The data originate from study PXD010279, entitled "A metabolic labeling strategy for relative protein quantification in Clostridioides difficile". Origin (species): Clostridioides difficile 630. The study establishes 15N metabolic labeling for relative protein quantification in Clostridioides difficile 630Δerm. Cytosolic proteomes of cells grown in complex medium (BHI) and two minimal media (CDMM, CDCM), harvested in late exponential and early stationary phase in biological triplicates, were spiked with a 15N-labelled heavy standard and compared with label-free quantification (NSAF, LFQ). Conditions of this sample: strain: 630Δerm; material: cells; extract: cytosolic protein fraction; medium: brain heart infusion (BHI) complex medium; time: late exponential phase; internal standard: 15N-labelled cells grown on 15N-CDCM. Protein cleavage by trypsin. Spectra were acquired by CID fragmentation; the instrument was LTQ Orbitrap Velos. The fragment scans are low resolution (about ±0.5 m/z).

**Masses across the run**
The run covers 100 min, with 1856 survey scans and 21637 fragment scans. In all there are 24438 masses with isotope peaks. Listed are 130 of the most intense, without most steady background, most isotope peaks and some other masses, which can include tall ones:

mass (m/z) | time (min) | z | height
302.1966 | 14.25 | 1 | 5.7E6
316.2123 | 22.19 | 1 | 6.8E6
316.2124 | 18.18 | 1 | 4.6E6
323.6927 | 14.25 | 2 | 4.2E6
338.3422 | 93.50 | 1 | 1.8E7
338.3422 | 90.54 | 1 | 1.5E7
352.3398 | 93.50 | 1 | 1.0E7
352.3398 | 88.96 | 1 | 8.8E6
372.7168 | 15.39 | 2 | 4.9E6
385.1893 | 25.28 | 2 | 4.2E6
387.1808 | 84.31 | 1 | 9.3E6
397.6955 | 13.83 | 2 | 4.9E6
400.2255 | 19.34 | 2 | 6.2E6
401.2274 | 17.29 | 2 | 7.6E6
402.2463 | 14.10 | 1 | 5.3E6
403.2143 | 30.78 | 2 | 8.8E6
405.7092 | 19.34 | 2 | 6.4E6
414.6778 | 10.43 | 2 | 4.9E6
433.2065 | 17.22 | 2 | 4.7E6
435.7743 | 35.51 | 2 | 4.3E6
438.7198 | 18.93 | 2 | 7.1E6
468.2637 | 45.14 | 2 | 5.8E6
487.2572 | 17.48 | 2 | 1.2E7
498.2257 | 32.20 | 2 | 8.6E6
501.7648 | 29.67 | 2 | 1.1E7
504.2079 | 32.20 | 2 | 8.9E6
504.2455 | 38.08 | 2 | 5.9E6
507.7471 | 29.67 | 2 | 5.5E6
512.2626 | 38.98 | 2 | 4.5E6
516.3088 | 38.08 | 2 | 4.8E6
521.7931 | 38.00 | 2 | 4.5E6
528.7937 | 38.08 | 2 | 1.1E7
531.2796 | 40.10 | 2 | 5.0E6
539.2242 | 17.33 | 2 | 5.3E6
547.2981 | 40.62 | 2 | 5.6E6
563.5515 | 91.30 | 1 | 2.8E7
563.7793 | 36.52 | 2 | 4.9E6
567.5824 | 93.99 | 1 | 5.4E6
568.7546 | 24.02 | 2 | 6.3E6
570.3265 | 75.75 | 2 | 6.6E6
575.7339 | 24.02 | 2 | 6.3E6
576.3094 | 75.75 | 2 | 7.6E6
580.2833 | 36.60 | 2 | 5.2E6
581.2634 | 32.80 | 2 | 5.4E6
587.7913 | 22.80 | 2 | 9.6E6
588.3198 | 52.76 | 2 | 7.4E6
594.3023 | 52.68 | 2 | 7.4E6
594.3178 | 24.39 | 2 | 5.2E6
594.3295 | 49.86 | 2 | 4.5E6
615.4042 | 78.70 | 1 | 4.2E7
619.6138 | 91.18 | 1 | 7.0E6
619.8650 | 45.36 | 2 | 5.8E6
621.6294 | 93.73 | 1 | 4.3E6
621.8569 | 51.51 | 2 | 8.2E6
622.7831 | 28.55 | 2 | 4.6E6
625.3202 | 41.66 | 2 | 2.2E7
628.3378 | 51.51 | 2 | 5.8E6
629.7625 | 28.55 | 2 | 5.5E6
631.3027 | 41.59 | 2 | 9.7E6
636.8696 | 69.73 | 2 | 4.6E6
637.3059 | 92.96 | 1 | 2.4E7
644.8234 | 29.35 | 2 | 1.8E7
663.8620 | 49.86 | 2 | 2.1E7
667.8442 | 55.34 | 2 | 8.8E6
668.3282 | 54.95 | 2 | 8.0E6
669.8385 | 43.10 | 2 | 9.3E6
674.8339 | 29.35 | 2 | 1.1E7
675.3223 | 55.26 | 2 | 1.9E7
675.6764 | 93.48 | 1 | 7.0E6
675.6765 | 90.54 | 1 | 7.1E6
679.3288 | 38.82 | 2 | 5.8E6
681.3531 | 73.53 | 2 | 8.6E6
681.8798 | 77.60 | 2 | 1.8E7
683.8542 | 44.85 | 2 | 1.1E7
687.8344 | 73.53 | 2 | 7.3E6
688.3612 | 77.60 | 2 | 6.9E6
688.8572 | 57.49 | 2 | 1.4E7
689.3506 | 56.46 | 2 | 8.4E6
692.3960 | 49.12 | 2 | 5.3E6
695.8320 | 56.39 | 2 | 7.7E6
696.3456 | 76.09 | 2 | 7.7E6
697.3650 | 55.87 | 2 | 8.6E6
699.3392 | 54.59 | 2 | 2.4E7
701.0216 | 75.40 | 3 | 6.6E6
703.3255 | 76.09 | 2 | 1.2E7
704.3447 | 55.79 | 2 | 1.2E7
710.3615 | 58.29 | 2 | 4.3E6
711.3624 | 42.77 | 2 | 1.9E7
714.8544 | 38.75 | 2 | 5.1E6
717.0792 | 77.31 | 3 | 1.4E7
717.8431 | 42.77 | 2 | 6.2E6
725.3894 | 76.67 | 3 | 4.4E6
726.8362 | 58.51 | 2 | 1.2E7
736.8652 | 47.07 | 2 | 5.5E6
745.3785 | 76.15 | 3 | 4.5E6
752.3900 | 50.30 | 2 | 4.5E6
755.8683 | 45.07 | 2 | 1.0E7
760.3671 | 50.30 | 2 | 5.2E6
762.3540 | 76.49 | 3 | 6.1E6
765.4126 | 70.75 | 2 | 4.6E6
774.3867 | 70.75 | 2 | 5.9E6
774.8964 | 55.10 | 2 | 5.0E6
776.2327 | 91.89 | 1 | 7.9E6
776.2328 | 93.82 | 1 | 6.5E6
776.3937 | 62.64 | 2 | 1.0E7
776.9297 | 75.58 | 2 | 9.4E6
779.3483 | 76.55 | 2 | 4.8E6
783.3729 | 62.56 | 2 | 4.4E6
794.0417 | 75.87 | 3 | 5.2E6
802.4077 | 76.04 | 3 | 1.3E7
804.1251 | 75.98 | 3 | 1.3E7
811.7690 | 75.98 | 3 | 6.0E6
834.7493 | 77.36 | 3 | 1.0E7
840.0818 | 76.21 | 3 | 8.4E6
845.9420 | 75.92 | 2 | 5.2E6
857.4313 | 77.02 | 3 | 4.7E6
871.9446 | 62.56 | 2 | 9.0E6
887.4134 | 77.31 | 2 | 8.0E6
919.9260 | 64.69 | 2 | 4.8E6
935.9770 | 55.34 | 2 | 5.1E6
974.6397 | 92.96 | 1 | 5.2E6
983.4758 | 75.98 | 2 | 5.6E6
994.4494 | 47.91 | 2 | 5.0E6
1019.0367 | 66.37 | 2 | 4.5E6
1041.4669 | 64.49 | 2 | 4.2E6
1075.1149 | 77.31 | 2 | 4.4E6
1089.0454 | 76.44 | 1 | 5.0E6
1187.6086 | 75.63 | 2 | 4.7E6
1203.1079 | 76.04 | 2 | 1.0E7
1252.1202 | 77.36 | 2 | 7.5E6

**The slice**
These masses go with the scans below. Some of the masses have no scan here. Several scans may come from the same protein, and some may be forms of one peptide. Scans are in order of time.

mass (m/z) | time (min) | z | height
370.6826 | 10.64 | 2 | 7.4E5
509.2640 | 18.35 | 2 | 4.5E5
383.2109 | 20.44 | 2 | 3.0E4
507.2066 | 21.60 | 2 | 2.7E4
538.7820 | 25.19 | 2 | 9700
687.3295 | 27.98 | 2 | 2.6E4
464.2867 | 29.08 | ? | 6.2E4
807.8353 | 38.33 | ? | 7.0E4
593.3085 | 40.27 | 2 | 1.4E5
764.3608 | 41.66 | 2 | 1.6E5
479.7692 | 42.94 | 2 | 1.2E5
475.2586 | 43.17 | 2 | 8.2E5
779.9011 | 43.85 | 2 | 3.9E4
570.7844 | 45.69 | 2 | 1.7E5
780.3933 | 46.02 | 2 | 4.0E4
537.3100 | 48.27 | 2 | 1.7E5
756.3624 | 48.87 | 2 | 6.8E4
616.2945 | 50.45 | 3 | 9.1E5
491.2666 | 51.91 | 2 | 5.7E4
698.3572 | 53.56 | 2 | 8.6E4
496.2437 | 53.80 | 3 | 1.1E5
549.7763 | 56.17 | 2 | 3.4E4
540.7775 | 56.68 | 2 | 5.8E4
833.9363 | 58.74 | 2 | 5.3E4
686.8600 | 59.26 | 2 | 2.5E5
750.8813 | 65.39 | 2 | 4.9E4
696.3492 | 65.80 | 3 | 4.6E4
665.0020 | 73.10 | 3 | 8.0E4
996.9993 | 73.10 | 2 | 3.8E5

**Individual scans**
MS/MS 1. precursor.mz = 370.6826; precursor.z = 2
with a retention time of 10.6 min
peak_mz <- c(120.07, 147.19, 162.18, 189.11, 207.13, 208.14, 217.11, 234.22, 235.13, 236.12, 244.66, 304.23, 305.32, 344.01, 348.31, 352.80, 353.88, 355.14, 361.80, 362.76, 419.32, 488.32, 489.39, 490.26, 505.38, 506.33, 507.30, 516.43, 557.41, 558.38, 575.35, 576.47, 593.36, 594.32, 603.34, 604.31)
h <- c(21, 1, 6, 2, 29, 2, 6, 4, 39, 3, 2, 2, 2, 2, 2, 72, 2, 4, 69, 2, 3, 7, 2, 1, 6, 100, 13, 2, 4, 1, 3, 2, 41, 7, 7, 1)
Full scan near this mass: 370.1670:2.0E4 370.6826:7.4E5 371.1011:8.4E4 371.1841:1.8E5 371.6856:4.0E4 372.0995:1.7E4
Explained peaks: y1 = 147.19, y2 = 234.22, y5 = 506.33, y6 = 593.36, b2 = 235.13, b5 = 507.30, b6 = 594.32, y5-H2O = 488.32, y6-H2O = 575.35, b3-H2O = 304.23, a2 = 207.13, prec-H2O++ = 361.80
Peptide candidates: {"FSSNASK": "99%"}

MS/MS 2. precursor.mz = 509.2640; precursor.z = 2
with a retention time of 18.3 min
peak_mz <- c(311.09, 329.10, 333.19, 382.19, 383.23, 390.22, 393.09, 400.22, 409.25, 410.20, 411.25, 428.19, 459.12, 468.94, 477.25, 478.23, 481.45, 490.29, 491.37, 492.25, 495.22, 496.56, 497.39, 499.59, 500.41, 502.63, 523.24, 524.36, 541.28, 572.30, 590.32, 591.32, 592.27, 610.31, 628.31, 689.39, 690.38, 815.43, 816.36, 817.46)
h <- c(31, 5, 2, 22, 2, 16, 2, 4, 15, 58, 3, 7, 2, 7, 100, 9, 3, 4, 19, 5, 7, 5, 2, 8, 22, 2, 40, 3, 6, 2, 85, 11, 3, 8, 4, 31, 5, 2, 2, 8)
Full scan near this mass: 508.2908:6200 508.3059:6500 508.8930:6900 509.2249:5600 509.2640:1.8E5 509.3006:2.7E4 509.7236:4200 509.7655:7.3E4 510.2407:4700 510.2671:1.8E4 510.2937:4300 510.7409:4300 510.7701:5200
Explained peaks: y3 = 333.19, y4 = 390.22, y5 = 477.25, y6 = 590.32, y7 = 689.39, y8 = 817.46, y8++ = 409.25, b3 = 329.10, b4 = 428.19, b5 = 541.28, b6 = 628.31, y6-H2O = 572.30, b3-H2O = 311.09, b4-H2O = 410.20, b5-H2O = 523.24, b6-H2O = 610.31, a4 = 400.22, prec-H2O++ = 500.41, y5 iso1 = 478.23, y6 iso1 = 591.32, y7 iso1 = 690.38
Peptide candidates: {"EAQVISGGEK": "99%"}

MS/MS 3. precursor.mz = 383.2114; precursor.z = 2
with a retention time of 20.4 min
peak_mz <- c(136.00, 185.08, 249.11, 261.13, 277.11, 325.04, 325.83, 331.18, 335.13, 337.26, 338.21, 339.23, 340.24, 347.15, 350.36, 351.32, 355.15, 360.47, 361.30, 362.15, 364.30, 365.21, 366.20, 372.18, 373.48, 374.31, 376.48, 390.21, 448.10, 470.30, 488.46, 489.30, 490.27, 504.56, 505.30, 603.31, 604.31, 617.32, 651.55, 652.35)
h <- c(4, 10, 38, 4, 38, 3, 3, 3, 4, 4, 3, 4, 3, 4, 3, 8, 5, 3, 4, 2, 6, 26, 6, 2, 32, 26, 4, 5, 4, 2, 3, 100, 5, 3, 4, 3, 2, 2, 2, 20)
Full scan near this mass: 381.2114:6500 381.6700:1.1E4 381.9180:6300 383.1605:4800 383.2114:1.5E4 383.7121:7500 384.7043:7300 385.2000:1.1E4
Explained peaks: y3 = 261.13, y4 = 390.21, y5 = 489.30, y6 = 652.35, b2 = 277.11, b4 = 505.30, y4-H2O = 372.18, a2 = 249.11, Imm-Y = 136.00, y5 iso1 = 490.27
Peptide candidates: {"IYVEGGK": "95%"}

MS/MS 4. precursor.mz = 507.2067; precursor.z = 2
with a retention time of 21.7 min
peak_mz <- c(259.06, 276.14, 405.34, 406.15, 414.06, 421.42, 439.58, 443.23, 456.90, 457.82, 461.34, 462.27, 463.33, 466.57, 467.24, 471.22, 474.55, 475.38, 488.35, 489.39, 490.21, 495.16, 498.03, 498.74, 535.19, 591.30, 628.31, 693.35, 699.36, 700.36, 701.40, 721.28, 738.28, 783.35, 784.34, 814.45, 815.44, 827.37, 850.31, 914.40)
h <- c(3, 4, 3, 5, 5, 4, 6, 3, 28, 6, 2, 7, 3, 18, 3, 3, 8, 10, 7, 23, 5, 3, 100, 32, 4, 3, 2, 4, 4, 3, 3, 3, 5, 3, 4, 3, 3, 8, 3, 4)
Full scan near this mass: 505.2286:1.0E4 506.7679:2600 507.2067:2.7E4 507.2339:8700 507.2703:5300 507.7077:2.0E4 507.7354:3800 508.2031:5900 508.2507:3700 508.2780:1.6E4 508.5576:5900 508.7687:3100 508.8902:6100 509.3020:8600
Explained peaks: y3 = 462.27, y4 = 591.30, y6++ = 443.23, b2-NH3 = 259.06, b3-NH3 = 406.15, b4-NH3 = 535.19, b6-NH3 = 850.31, prec-H2O++ = 498.03
Peptide candidates: {"QM(+15.99)M(+15.99)EWEK": "99%"}

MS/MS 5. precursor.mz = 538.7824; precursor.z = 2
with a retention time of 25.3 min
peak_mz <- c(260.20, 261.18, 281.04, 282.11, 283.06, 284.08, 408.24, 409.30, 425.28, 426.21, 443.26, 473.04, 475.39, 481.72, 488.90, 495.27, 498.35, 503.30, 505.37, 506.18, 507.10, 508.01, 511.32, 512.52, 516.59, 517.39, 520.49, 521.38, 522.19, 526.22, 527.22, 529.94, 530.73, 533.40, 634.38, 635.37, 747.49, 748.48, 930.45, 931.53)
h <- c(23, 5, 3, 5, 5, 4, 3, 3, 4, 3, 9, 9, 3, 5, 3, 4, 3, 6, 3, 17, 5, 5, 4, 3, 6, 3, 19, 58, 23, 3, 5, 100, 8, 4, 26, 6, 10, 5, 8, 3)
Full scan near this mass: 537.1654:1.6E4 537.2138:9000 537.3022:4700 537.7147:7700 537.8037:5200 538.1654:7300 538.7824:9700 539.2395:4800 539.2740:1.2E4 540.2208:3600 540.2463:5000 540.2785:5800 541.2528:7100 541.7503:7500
Explained peaks: y2 = 260.20, y5 = 533.40, y6 = 634.38, y7 = 747.49, b5 = 443.26, b10 = 930.45, y9-H2O++ = 473.04, b5-H2O = 425.28, b6-H2O = 526.22, b6-NH3 = 527.22, prec-H2O++ = 529.94, y6 iso1 = 635.37, y7 iso1 = 748.48, b10 iso1 = 931.53
Peptide candidates: {"GGSQITSEGIK": "99%"}

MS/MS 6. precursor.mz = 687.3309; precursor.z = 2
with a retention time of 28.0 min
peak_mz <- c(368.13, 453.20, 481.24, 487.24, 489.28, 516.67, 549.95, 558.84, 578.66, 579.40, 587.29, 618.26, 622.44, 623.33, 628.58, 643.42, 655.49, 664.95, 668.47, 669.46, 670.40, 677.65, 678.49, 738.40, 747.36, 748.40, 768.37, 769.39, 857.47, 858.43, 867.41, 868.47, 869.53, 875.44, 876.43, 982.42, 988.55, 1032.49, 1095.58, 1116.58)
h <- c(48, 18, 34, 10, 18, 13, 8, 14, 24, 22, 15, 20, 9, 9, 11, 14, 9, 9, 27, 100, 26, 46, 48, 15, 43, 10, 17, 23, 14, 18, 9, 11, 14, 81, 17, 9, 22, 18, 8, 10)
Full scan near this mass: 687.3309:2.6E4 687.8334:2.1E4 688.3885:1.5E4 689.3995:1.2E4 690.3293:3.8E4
Explained peaks: y4 = 489.28, y5 = 618.26, y6 = 747.36, y7 = 875.44, y8 = 988.55, y9 = 1116.58, y9++ = 558.84, y7-NH3 = 858.43, b3-H2O = 368.13, b4-H2O = 481.24, b6-H2O = 738.40, b7-H2O = 867.41, b7-NH3 = 868.47, b8-H2O = 982.42, b9-H2O = 1095.58, prec-H2O++ = 678.49, y6 iso1 = 748.40, y7 iso1 = 876.43
Peptide candidates: {"EQQIQEEDLNK": "99%"}

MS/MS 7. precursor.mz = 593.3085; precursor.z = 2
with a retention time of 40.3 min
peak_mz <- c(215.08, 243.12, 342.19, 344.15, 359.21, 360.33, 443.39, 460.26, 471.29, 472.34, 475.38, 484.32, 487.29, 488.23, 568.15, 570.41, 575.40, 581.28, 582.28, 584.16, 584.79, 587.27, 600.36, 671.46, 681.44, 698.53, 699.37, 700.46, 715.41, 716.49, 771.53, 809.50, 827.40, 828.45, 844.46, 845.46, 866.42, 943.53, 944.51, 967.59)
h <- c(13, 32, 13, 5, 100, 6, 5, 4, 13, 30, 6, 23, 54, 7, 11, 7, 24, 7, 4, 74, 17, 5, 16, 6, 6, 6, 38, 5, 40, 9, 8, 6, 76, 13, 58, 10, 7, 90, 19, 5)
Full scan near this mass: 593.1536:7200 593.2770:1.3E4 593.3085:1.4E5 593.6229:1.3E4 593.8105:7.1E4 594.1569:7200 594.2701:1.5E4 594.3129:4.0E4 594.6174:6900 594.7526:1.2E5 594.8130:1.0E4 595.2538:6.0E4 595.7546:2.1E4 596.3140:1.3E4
Explained peaks: y3 = 359.21, y4 = 487.29, y5 = 600.36, y6 = 715.41, y7 = 844.46, y8 = 943.53, y8++ = 472.34, b2 = 243.12, b3 = 342.19, b4 = 471.29, b6 = 699.37, b7 = 827.40, b5-H2O = 568.15, b6-H2O = 681.44, b7-H2O = 809.50, a2 = 215.08, a4 = 443.39, a6 = 671.46, prec-H2O++ = 584.16, y3 iso1 = 360.33, y4 iso1 = 488.23, b6 iso1 = 700.46, y6 iso1 = 716.49, b7 iso1 = 828.45, y7 iso1 = 845.46, y8 iso1 = 944.51
Peptide candidates: {"LEVEDIQPSR": "99%"}

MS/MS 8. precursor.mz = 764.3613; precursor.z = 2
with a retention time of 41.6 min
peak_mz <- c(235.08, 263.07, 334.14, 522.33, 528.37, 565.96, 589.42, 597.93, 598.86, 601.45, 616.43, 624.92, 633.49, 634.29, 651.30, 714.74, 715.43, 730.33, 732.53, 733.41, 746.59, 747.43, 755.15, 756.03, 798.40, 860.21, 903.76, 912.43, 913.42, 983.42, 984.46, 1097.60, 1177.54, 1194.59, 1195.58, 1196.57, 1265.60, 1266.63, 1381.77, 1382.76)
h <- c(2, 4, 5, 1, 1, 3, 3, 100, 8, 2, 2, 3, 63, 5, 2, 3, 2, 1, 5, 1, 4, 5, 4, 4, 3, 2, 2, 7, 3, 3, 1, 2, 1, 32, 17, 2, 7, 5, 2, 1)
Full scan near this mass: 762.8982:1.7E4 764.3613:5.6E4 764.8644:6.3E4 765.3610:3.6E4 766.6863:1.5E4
Explained peaks: y4 = 522.33, y5 = 651.30, y6 = 798.40, y7 = 912.43, y8 = 983.42, y9 = 1097.60, y10 = 1194.59, y10++ = 597.93, y11 = 1265.60, y11++ = 633.49, y12++ = 714.74, b2 = 263.07, b3 = 334.14, b6 = 616.43, b7 = 730.33, b12 = 1381.77, y10-NH3 = 1177.54, a2 = 235.08, y7 iso1 = 913.42, y8 iso1 = 984.46, y10 iso1 = 1195.58, y11 iso1 = 1266.63, b12 iso1 = 1382.76
Peptide candidates: {"VYAPNANFEM(+15.99)VEK": "99%"}

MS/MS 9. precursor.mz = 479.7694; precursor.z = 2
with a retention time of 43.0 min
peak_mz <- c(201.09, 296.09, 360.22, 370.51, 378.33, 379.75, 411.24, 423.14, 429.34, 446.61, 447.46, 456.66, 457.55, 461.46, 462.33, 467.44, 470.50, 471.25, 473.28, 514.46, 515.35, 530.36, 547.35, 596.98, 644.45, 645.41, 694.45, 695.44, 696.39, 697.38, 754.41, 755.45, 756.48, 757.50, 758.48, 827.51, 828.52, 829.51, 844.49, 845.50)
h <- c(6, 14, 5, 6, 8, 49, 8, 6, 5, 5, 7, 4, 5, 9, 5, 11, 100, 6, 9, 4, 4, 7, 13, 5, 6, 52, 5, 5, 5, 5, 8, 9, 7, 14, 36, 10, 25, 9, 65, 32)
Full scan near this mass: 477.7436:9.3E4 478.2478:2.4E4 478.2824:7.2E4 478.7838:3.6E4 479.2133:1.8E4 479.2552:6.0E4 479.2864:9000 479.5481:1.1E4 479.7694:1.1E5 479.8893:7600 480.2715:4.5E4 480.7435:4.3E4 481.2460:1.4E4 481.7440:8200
Explained peaks: y3 = 360.22, y4 = 473.28, y5 = 530.36, y6 = 645.41, y7 = 758.48, y7++ = 379.75, y8 = 845.50, b2 = 201.09, b4 = 429.34, y8-H2O = 827.51, y8-NH3 = 828.52, b4-H2O = 411.24, b7-NH3 = 696.39, prec-H2O++ = 470.50, y8-NH3 iso1 = 829.51
Peptide candidates: {"LSLN(+0.98)GINAR": "99%"}

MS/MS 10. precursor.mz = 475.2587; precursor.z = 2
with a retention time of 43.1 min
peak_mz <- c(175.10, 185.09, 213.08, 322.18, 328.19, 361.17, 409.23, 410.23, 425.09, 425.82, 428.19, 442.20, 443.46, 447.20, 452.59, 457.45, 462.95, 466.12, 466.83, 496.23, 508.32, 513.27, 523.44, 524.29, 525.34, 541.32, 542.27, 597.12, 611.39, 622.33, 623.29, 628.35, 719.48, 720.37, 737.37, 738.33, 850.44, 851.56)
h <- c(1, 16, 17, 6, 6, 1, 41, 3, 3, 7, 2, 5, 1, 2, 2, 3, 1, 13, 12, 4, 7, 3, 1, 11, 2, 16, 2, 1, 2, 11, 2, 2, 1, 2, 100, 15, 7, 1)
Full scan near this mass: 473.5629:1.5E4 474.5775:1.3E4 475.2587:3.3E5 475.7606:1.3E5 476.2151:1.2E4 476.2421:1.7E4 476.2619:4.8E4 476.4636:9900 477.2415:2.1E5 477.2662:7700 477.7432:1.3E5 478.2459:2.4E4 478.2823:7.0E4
Explained peaks: y1 = 175.10, y2 = 322.18, y3 = 409.23, y4 = 508.32, y5 = 622.33, y6 = 737.37, y7 = 850.44, y7++ = 425.82, b2 = 213.08, b3 = 328.19, b4 = 442.20, b5 = 541.32, b6 = 628.35, b4-NH3 = 425.09, b5-NH3 = 524.29, a2 = 185.09, a5 = 513.27, prec-H2O++ = 466.12, y3 iso1 = 410.23, b5-NH3 iso1 = 525.34, b5 iso1 = 542.27, y5 iso1 = 623.29, y6 iso1 = 738.33, y7 iso1 = 851.56
Peptide candidates: {"VLDNVSFR": "99%"}

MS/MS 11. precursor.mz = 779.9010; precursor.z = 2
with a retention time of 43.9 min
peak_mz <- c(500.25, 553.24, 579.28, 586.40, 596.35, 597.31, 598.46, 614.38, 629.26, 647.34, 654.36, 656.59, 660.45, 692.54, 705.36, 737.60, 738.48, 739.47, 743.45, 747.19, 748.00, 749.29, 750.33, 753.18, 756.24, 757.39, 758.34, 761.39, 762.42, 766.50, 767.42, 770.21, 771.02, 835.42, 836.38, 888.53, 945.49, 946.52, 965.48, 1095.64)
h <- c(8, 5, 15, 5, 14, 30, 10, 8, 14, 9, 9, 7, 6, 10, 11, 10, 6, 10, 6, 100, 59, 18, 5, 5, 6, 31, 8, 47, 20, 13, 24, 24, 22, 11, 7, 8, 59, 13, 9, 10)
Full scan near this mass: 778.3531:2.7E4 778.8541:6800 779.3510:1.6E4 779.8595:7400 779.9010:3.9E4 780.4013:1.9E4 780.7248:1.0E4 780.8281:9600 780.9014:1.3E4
Explained peaks: y8 = 888.53, y9 = 945.49, b6 = 614.38, y6-H2O = 660.45, b6-H2O = 596.35, b6-NH3 = 597.31, b7-NH3 = 654.36, b8-H2O = 766.50, b8-NH3 = 767.42, a6 = 586.40, b6-NH3 iso1 = 598.46, y9 iso1 = 946.52
Peptide candidates: {"ITDNGIGIPSSEVEK": "60%"}

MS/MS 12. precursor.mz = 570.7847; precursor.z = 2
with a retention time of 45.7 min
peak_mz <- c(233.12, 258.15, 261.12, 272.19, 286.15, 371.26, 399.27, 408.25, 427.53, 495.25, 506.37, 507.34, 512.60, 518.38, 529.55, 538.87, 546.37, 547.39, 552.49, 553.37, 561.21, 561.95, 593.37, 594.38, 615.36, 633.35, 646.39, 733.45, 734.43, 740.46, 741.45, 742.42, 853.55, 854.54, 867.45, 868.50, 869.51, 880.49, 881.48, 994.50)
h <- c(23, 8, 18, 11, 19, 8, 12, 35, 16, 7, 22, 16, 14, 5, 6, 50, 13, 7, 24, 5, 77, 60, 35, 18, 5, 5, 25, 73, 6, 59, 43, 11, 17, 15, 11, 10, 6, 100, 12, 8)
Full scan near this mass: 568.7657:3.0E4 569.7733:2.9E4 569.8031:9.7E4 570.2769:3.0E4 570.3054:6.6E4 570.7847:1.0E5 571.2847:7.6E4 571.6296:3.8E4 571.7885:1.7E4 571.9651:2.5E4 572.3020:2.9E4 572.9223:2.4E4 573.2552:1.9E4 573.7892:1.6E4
Explained peaks: y6 = 646.39, y7 = 733.45, y8 = 880.49, b2 = 261.12, b3 = 408.25, b4 = 495.25, b9 = 994.50, a2 = 233.12, prec-H2O++ = 561.95, y7 iso1 = 734.43
Peptide candidates: {"M(+15.99)LFSGEEALK": "99%"}

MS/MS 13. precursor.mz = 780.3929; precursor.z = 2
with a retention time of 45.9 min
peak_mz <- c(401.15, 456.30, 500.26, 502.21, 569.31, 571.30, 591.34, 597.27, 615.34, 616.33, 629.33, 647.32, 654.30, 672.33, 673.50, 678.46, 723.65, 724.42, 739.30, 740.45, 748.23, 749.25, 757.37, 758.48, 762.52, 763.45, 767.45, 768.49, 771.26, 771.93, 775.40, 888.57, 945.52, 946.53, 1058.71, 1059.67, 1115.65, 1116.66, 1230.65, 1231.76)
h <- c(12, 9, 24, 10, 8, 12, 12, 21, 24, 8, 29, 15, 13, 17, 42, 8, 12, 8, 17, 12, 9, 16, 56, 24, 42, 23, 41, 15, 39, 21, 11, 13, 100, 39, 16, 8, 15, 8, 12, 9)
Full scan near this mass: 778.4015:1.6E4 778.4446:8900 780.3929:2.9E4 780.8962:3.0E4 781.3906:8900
Explained peaks: y5 = 591.34, y6 = 678.46, y7 = 775.40, y8 = 888.57, y9 = 945.52, y10 = 1058.71, y11 = 1115.65, y12 = 1230.65, y13++ = 673.50, b5 = 502.21, b6 = 615.34, b7 = 672.33, b6-H2O = 597.27, b7-H2O = 654.30, b8-H2O = 767.45, prec-H2O++ = 771.26, b6 iso1 = 616.33, b8-H2O iso1 = 768.49, y9 iso1 = 946.53, y10 iso1 = 1059.67, y11 iso1 = 1116.66, y12 iso1 = 1231.76
Peptide candidates: {"ITDN(+0.98)GIGIPSSEVEK": "95%"}

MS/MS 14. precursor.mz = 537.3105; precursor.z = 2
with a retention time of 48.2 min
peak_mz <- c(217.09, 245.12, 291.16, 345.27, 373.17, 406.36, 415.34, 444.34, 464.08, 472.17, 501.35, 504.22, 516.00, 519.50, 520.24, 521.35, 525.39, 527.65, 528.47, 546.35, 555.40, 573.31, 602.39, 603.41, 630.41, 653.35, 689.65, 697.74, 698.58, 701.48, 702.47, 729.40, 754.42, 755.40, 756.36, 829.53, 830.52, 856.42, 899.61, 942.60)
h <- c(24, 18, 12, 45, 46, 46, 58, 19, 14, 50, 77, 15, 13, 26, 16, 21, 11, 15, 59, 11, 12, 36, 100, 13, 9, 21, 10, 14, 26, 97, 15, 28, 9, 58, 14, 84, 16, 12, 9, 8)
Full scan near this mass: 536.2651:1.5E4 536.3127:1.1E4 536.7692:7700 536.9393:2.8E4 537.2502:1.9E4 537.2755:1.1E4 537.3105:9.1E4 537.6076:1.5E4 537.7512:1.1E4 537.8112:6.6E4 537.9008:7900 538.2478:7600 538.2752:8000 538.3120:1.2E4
Explained peaks: y4 = 444.34, y5 = 501.35, y6 = 602.39, y7 = 701.48, y8 = 829.53, y8++ = 415.34, y9 = 942.60, b2 = 245.12, b3 = 373.17, b5 = 573.31, b6 = 630.41, b7 = 729.40, b9 = 899.61, b5-H2O = 555.40, a2 = 217.09, y3 or a3 = 345.27, b4 or y9++ = 472.17, prec-H2O++ = 528.47, y6 iso1 = 603.41, y7 iso1 = 702.47, y8 iso1 = 830.52
Peptide candidates: {"MLQVTGVGLR": "99%"}

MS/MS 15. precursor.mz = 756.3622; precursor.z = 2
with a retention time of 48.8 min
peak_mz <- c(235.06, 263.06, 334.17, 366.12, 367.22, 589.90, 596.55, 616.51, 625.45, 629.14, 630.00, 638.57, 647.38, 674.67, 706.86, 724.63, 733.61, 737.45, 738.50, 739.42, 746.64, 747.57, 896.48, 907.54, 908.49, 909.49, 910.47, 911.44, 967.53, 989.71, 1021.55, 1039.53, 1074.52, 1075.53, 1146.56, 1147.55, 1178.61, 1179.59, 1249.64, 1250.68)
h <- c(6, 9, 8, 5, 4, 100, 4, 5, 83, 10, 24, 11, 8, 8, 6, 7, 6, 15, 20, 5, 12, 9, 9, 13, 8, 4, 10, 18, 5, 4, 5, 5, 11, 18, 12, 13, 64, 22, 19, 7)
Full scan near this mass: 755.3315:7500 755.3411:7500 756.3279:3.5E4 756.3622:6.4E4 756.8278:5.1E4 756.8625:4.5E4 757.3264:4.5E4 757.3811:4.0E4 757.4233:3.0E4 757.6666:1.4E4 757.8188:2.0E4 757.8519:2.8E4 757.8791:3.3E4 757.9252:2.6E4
Relative to scan 8, this peptide measures about 16.00 Da lighter. Recurring here: scan 8's b2 and b3. Shifted by that mass, divided by the ion's charge: scan 8's y7 to 896.48, y8 to 967.53, y10 to 1178.61, y10++ to 589.90, y11 to 1249.64.
Explained peaks: y7 = 896.48, y8 = 967.53, y10 = 1178.61, y10++ = 589.90, y11 = 1249.64, y11++ = 625.45, y12++ = 706.86, b2 = 263.06, b3 = 334.17, a2 = 235.06, y10 iso1 = 1179.59, y11 iso1 = 1250.68
Peptide candidates: {"VYAPNANFEMVEK": "90%"}

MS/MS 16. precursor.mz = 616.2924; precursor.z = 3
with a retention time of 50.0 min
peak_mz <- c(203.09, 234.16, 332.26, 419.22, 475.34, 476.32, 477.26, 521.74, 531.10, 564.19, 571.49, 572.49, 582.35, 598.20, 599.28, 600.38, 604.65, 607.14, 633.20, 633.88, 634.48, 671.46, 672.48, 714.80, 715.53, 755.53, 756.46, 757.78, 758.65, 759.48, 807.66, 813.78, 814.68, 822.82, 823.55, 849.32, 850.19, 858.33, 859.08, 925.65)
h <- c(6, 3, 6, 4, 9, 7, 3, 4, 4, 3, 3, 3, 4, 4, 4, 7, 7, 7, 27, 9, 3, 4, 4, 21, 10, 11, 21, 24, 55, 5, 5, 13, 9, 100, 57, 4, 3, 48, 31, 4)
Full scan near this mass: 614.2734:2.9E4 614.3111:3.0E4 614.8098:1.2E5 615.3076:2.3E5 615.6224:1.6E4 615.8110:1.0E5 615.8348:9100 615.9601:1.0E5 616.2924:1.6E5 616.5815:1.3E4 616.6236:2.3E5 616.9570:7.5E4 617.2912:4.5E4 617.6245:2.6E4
Explained peaks: y2 = 234.16, y10++ = 531.10, y11++ = 604.65, y12++ = 633.20, y13++ = 714.80, y14++ = 757.78, y15++ = 822.82, y16++ = 858.33, b2 = 203.09, b3 = 332.26, b4 = 419.22, b5 = 582.35, y6-NH3 = 600.38, b5-H2O = 564.19, y15-H2O++ or y15-NH3++ = 813.78
Peptide candidates: {"MAESYGFDISKPATNSK with an M+1 precursor": "90%"}

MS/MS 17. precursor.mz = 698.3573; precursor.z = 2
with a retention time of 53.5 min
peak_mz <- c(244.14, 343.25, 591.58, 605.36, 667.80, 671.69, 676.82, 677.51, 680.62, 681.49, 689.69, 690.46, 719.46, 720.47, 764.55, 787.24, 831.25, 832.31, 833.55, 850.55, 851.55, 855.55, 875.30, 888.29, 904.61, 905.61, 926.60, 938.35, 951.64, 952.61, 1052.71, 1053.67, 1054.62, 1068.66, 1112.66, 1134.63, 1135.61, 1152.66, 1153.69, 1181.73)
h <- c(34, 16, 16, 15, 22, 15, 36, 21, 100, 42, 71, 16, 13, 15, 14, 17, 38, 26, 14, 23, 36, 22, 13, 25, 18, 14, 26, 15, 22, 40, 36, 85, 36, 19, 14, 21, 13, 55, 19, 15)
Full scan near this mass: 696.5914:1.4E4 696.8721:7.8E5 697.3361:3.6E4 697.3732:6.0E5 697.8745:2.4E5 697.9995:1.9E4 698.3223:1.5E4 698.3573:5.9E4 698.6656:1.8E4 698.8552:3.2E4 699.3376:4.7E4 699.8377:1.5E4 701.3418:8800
Explained peaks: y7 = 850.55, y8 = 951.64, y9 = 1052.71, b3 = 343.25, b8 = 875.30, b2 or y2 = 244.14, b10-NH3 or y10-NH3 = 1134.63
Peptide candidates: {"WGVTTSQDYLPK with an M+1 precursor": "40%"}

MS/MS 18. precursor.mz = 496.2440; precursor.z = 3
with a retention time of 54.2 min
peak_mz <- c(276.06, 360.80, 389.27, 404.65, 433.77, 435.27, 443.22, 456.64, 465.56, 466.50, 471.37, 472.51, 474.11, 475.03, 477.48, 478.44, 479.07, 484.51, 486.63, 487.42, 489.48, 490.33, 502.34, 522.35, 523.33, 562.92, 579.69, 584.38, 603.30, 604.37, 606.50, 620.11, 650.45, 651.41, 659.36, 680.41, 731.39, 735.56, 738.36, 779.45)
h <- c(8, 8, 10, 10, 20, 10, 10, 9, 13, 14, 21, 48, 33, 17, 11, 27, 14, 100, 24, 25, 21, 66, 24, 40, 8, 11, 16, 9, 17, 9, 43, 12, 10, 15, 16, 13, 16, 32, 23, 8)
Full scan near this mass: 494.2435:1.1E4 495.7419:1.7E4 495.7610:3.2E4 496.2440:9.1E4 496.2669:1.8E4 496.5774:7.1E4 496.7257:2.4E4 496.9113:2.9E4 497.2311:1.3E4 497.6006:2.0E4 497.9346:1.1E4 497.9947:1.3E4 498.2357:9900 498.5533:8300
Explained peaks: y3 = 435.27, y4 = 522.35, y5 = 651.41, y6 = 738.36, y7++ = 433.77, y9++ = 562.92, y10++ = 606.50, b2 = 276.06, b5-H2O = 603.30, prec-H2O+++ = 490.33, y4 iso1 = 523.33, b5-H2O iso1 = 604.37
Peptide candidates: {"QFSEEKSESFIR": "99%"}

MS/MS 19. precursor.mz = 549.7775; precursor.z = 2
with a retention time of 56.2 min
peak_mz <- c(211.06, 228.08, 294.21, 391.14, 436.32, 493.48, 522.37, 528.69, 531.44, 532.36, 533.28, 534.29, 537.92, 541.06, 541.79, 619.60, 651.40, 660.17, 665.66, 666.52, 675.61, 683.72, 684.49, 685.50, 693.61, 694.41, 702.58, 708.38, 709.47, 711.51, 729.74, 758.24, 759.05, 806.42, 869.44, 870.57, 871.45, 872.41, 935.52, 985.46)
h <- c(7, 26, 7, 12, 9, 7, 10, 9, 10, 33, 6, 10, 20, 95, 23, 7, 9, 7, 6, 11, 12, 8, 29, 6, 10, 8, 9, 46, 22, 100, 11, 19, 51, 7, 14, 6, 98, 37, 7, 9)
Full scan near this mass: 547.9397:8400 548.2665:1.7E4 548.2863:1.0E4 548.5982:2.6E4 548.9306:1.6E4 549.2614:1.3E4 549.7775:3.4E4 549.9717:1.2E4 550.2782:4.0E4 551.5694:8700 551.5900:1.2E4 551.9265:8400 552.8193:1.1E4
Explained peaks: y2 = 294.21, y4 = 522.37, y5 = 651.40, y6 = 708.38, y7 = 871.45, y7++ = 436.32, y8 = 985.46, y8++ = 493.48, b2 = 228.08, b3 = 391.14, b2-NH3 = 211.06, b8-NH3 = 935.52, prec-H2O++ = 541.06, y6 iso1 = 709.47, y7 iso1 = 872.41
Peptide candidates: {"LNYGEDLFK": "99%"}

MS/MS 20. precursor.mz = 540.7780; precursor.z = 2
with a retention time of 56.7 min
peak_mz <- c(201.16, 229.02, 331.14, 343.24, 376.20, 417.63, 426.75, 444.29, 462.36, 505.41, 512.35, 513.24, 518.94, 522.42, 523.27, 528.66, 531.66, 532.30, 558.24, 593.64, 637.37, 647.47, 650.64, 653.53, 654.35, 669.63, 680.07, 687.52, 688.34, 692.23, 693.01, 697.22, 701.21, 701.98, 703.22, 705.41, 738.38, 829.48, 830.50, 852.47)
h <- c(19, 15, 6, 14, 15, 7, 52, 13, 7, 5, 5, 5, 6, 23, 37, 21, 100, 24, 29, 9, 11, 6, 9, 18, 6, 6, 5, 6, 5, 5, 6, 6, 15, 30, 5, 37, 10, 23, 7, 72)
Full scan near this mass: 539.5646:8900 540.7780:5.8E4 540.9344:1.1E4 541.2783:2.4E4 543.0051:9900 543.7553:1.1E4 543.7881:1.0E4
Explained peaks: y3 = 343.24, y4 = 444.29, y5 = 558.24, y6 = 705.41, y7 = 852.47, y7++ = 426.75, b2 = 229.02, b3 = 376.20, b4 = 523.27, b5 = 637.37, b6 = 738.38, y6-H2O = 687.52, b4-H2O = 505.41, a2 = 201.16, prec-H2O++ = 531.66
Peptide candidates: {"DIFFNTPAR": "99%"}

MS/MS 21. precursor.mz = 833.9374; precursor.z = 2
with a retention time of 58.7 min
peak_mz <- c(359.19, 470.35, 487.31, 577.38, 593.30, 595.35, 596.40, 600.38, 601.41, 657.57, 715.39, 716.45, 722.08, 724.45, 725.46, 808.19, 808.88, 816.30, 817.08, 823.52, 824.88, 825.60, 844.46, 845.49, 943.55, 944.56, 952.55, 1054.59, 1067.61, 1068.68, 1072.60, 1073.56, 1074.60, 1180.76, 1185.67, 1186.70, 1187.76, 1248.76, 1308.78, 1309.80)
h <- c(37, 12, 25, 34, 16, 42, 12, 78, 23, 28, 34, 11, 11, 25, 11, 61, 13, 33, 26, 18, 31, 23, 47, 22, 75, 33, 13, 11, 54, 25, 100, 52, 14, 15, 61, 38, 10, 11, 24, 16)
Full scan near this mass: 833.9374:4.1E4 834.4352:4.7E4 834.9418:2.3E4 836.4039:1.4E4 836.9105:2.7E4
Against scan 7, the neutral mass is about 481.26 Da heavier. Shared peaks include that scan's y3, y4, y5, y6, y7 and y8. Moved by the same mass: scan 7's b2 to 724.45 (b6 here), b3 to 823.52 (b7 here), b4 to 952.55 (b8 here), b6 to 1180.76 (b10 here), b7 to 1308.78 (b11 here).
Explained peaks: y3 = 359.19, y4 = 487.31, y5 = 600.38, y6 = 715.39, y7 = 844.46, y8 = 943.55, y9 = 1072.60, y10 = 1185.67, y10++ = 593.30, y11++ = 657.57, y12++ = 722.08, b5 = 595.35, b6 = 724.45, b7 = 823.52, b8 = 952.55, b9 = 1067.61, b10 = 1180.76, b11 = 1308.78, y4-NH3 = 470.35, y9-H2O = 1054.59, b5-H2O = 577.38, prec-H2O++ = 824.88, b5 iso1 = 596.40, y5 iso1 = 601.41, y6 iso1 = 716.45, b6 iso1 = 725.46, y7 iso1 = 845.49, y8 iso1 = 944.56, b9 iso1 = 1068.68, y9 iso1 = 1073.56, y10 iso1 = 1186.70, b11 iso1 = 1309.80
Peptide candidates: {"(-17.03)-QLEKLEVEDIQPSR": "99%"}

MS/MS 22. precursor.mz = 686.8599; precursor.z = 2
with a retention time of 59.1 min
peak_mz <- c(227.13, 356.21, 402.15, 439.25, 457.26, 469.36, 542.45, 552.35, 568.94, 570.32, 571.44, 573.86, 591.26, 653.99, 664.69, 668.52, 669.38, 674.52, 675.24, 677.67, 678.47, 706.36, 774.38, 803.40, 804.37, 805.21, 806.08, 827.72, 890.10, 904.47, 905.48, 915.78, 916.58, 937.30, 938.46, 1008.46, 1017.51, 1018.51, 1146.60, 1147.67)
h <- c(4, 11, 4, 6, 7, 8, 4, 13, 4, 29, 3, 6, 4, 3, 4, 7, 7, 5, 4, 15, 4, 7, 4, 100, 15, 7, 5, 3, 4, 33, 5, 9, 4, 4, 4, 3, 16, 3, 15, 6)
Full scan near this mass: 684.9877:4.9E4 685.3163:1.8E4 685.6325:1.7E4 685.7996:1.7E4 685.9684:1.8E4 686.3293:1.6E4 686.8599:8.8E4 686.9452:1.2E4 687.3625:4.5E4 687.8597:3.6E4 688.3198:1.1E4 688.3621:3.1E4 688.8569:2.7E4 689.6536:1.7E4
Explained peaks: y5 = 591.26, y6 = 706.36, y7 = 803.40, y7++ = 402.15, y8 = 904.47, y9 = 1017.51, y10 = 1146.60, y10++ = 573.86, b2 = 227.13, b3 = 356.21, b4 = 469.36, b5 = 570.32, b5-H2O = 552.35, a5 = 542.45, prec-H2O++ = 677.67, b5 iso1 = 571.44, y7 iso1 = 804.37, y8 iso1 = 905.48, y9 iso1 = 1018.51, y10 iso1 = 1147.67
Peptide candidates: {"IIEITPN(+0.98)GIMDR": "98%"}

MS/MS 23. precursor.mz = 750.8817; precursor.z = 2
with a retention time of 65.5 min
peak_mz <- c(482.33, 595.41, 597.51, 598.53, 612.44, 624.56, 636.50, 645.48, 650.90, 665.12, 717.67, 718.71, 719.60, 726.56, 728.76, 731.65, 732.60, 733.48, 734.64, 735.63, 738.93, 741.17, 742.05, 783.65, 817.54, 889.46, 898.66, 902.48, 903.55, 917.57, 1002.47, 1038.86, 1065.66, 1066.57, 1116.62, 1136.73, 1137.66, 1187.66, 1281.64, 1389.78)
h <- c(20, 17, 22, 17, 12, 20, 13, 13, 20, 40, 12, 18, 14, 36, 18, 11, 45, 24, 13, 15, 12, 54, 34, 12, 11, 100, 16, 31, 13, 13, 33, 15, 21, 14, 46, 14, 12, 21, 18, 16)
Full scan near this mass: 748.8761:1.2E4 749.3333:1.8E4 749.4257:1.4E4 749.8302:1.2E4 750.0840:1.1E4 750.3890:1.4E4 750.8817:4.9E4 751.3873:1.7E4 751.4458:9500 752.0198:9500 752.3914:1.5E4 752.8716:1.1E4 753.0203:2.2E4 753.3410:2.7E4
Explained peaks: y6 = 726.56, y7 = 889.46, y8 = 1002.47, y9 = 1116.62, y10 = 1187.66, y11++ = 650.90, b6 = 612.44, b6-NH3 = 595.41, y4 or b5-NH3 = 482.33
Peptide candidates: {"ISLANLYDEAYTK": "99%"}

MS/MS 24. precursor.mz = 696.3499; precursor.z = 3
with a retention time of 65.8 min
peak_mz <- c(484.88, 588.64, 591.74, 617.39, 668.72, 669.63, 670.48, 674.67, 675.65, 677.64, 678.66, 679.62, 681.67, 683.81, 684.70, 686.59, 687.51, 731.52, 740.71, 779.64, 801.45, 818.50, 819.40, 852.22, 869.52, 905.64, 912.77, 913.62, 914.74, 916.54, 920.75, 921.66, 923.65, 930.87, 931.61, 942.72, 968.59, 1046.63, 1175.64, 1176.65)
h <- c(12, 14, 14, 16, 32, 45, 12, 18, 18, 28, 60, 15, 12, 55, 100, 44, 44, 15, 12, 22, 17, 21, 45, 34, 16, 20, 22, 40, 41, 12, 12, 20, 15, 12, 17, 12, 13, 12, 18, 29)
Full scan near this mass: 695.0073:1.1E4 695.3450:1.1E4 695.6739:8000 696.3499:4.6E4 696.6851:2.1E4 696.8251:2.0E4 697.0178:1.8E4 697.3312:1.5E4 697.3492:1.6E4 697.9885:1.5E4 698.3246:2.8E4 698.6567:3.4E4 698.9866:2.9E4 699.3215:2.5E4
Explained peaks: y6 = 617.39, y7 = 731.52, y8 = 818.50, y9 = 905.64, y13++ = 674.67, y18++ = 923.65, b8 = 869.52, b9 = 968.59, b13++ = 678.66, b15++ = 779.64, b18++ = 913.62, y8-NH3 = 801.45
Peptide candidates: {"LQN(+0.98)GNIVEVLTSSNSNGPSR": "65%", "LQNGN(+0.98)IVEVLTSSNSNGPSR": "15%"}
The fragments leave the site open.

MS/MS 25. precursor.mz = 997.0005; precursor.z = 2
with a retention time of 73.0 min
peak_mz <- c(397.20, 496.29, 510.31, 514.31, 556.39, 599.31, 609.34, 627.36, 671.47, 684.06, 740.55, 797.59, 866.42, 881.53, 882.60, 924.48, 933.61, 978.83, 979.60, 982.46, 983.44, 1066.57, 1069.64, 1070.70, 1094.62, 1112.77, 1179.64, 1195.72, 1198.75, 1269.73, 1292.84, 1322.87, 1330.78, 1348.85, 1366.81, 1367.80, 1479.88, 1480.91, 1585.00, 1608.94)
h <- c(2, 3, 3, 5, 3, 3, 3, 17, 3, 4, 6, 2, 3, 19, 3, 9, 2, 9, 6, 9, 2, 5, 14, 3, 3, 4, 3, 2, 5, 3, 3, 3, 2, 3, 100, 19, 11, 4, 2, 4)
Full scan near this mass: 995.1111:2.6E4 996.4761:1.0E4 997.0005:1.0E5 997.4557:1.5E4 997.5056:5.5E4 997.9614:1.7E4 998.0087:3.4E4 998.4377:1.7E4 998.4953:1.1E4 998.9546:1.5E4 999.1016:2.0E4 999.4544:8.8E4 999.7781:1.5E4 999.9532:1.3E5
Explained peaks: y4 = 556.39, y5 = 671.47, y7 = 881.53, y8 = 982.46, y9 = 1069.64, y10 = 1198.75, y11 = 1269.73, y12 = 1366.81, y12++ = 684.06, y13 = 1479.88, y13++ = 740.55, y14 = 1608.94, b5 = 514.31, b6 = 627.36, b9 = 924.48, b11 = 1112.77, b13 = 1322.87, b15 = 1585.00, y12-H2O = 1348.85, b5-H2O = 496.29, b6-H2O = 609.34, b11-H2O = 1094.62, y7 iso1 = 882.60, y8 iso1 = 983.44, y9 iso1 = 1070.70, y12 iso1 = 1367.80, y13 iso1 = 1480.91
Peptide candidates: {"GDVIELPAESTPIDFAYR": "99%"}

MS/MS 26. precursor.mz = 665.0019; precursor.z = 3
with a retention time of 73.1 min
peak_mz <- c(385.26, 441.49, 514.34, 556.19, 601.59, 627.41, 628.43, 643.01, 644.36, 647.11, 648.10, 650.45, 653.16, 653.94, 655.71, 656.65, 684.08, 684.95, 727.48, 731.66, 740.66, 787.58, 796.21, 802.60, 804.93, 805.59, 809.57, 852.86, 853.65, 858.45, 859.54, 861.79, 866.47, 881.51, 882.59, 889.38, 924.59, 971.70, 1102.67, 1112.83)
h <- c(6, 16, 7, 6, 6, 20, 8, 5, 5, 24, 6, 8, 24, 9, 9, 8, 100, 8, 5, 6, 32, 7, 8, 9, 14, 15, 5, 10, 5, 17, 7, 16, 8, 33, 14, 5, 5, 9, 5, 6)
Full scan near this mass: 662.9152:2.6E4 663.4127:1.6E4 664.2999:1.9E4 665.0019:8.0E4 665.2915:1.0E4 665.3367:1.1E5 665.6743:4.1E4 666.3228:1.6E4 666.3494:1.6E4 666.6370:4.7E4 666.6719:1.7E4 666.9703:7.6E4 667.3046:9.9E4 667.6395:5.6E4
The same neutral mass as scan 25, at another charge and at about the same time. The peaks in common include scan 25's b5, b6, b9, y4, y7, y12++ and y13++.
Explained peaks: y4 = 556.19, y7 = 881.51, y7++ = 441.49, y12++ = 684.08, y13++ = 740.66, y14++ = 804.93, y15++ = 861.79, b4 = 385.26, b5 = 514.34, b6 = 627.41, b9 = 924.59, b13-H2O++ or y5-H2O = 653.16, b6 iso1 = 628.43, y7 iso1 = 882.59
Peptide candidates: {"GDVIELPAESTPIDFAYR": "90%"}

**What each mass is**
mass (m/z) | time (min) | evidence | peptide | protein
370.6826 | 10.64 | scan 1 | FSSNASK | ABC-type transport system, ATP-binding protein (Q188D7)
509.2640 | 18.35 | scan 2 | EAQVISGGEK | ABC-type transport system, ATP-binding protein (Q188D7)
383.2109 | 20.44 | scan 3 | IYVEGGK | mutL
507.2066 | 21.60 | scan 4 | QM(+15.99)M(+15.99)EWEK | relA
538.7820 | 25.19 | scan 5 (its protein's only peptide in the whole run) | GGSQITSEGIK | Transcriptional regulator, sigma-54-dependent (Q18B47) (rests on one peptide)
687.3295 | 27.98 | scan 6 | EQQIQEEDLNK | relA
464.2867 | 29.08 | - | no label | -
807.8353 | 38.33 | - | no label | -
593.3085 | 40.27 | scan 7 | LEVEDIQPSR | ABC-type transport system, ATP-binding protein (Q188D7)
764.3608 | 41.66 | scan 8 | VYAPNANFEM(+15.99)VEK | relA
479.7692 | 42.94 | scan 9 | LSLN(+0.98)GINAR | relA
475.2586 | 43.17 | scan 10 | VLDNVSFR | ABC-type transport system, ATP-binding protein (Q188D7)
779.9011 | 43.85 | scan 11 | ITDNGIGIPSSEVEK (uncertain) | mutL, if the peptide is right
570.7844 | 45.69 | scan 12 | M(+15.99)LFSGEEALK | ABC-type transport system, ATP-binding protein (Q188D7)
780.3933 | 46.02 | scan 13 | ITDN(+0.98)GIGIPSSEVEK | mutL
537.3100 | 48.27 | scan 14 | MLQVTGVGLR | ABC-type transport system, ATP-binding protein (Q188D7)
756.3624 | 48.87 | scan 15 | VYAPNANFEMVEK | relA
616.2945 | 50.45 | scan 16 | MAESYGFDISKPATNSK with an M+1 precursor | plfB
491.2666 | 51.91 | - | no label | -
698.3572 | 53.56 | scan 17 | WGVTTSQDYLPK with an M+1 precursor (only a guess) | ABC-type transport system, ATP-binding protein (Q188D7), if the peptide is right
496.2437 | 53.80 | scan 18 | QFSEEKSESFIR | ABC-type transport system, ATP-binding protein (Q188D7)
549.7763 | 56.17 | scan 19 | LNYGEDLFK | Aminotransferase (Q182K1)
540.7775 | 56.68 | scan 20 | DIFFNTPAR | mutL
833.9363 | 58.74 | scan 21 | (-17.03)-QLEKLEVEDIQPSR | ABC-type transport system, ATP-binding protein (Q188D7)
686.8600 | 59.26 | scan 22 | IIEITPN(+0.98)GIMDR | ABC-type transport system, ATP-binding protein (Q188D7)
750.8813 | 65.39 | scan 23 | ISLANLYDEAYTK | Aminotransferase (Q182K1)
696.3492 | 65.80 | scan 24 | LQN(+0.98)GNIVEVLTSSNSNGPSR (uncertain) | relA, if the peptide is right
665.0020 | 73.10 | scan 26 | GDVIELPAESTPIDFAYR | relA
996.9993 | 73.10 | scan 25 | GDVIELPAESTPIDFAYR | relA

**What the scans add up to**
- Scans 1, 2, 7, 10, 12, 14, 18, 21 and 22: 9 peptides of ABC-type transport system, ATP-binding protein (CD630_20680, Q188D7). These scans cover residues 1-10, 273-279, 289-302, 335-342, 408-419, 425-444 and 505-516 of its 541 residues. Scan 17 may belong here too.
- Scans 3, 13 and 20: 3 peptides of DNA mismatch repair protein MutL (mutL, Q187T7). These scans cover residues 58-72, 125-131 and 150-158 of its 655 residues. Scan 11 may belong here too.
- Scans 4, 6, 8, 9, 15, 25 and 26: 5 peptides of GTP diphosphokinase (relA, Q183H8). These scans cover residues 15-27, 363-369, 397-414, 560-570 and 685-693 of its 735 residues. Scan 24 may belong here too.
- Scans 19 and 23: 2 peptides of Aminotransferase (CD630_25150, Q182K1). These scans cover residues 463-471 and 509-521 of its 542 residues.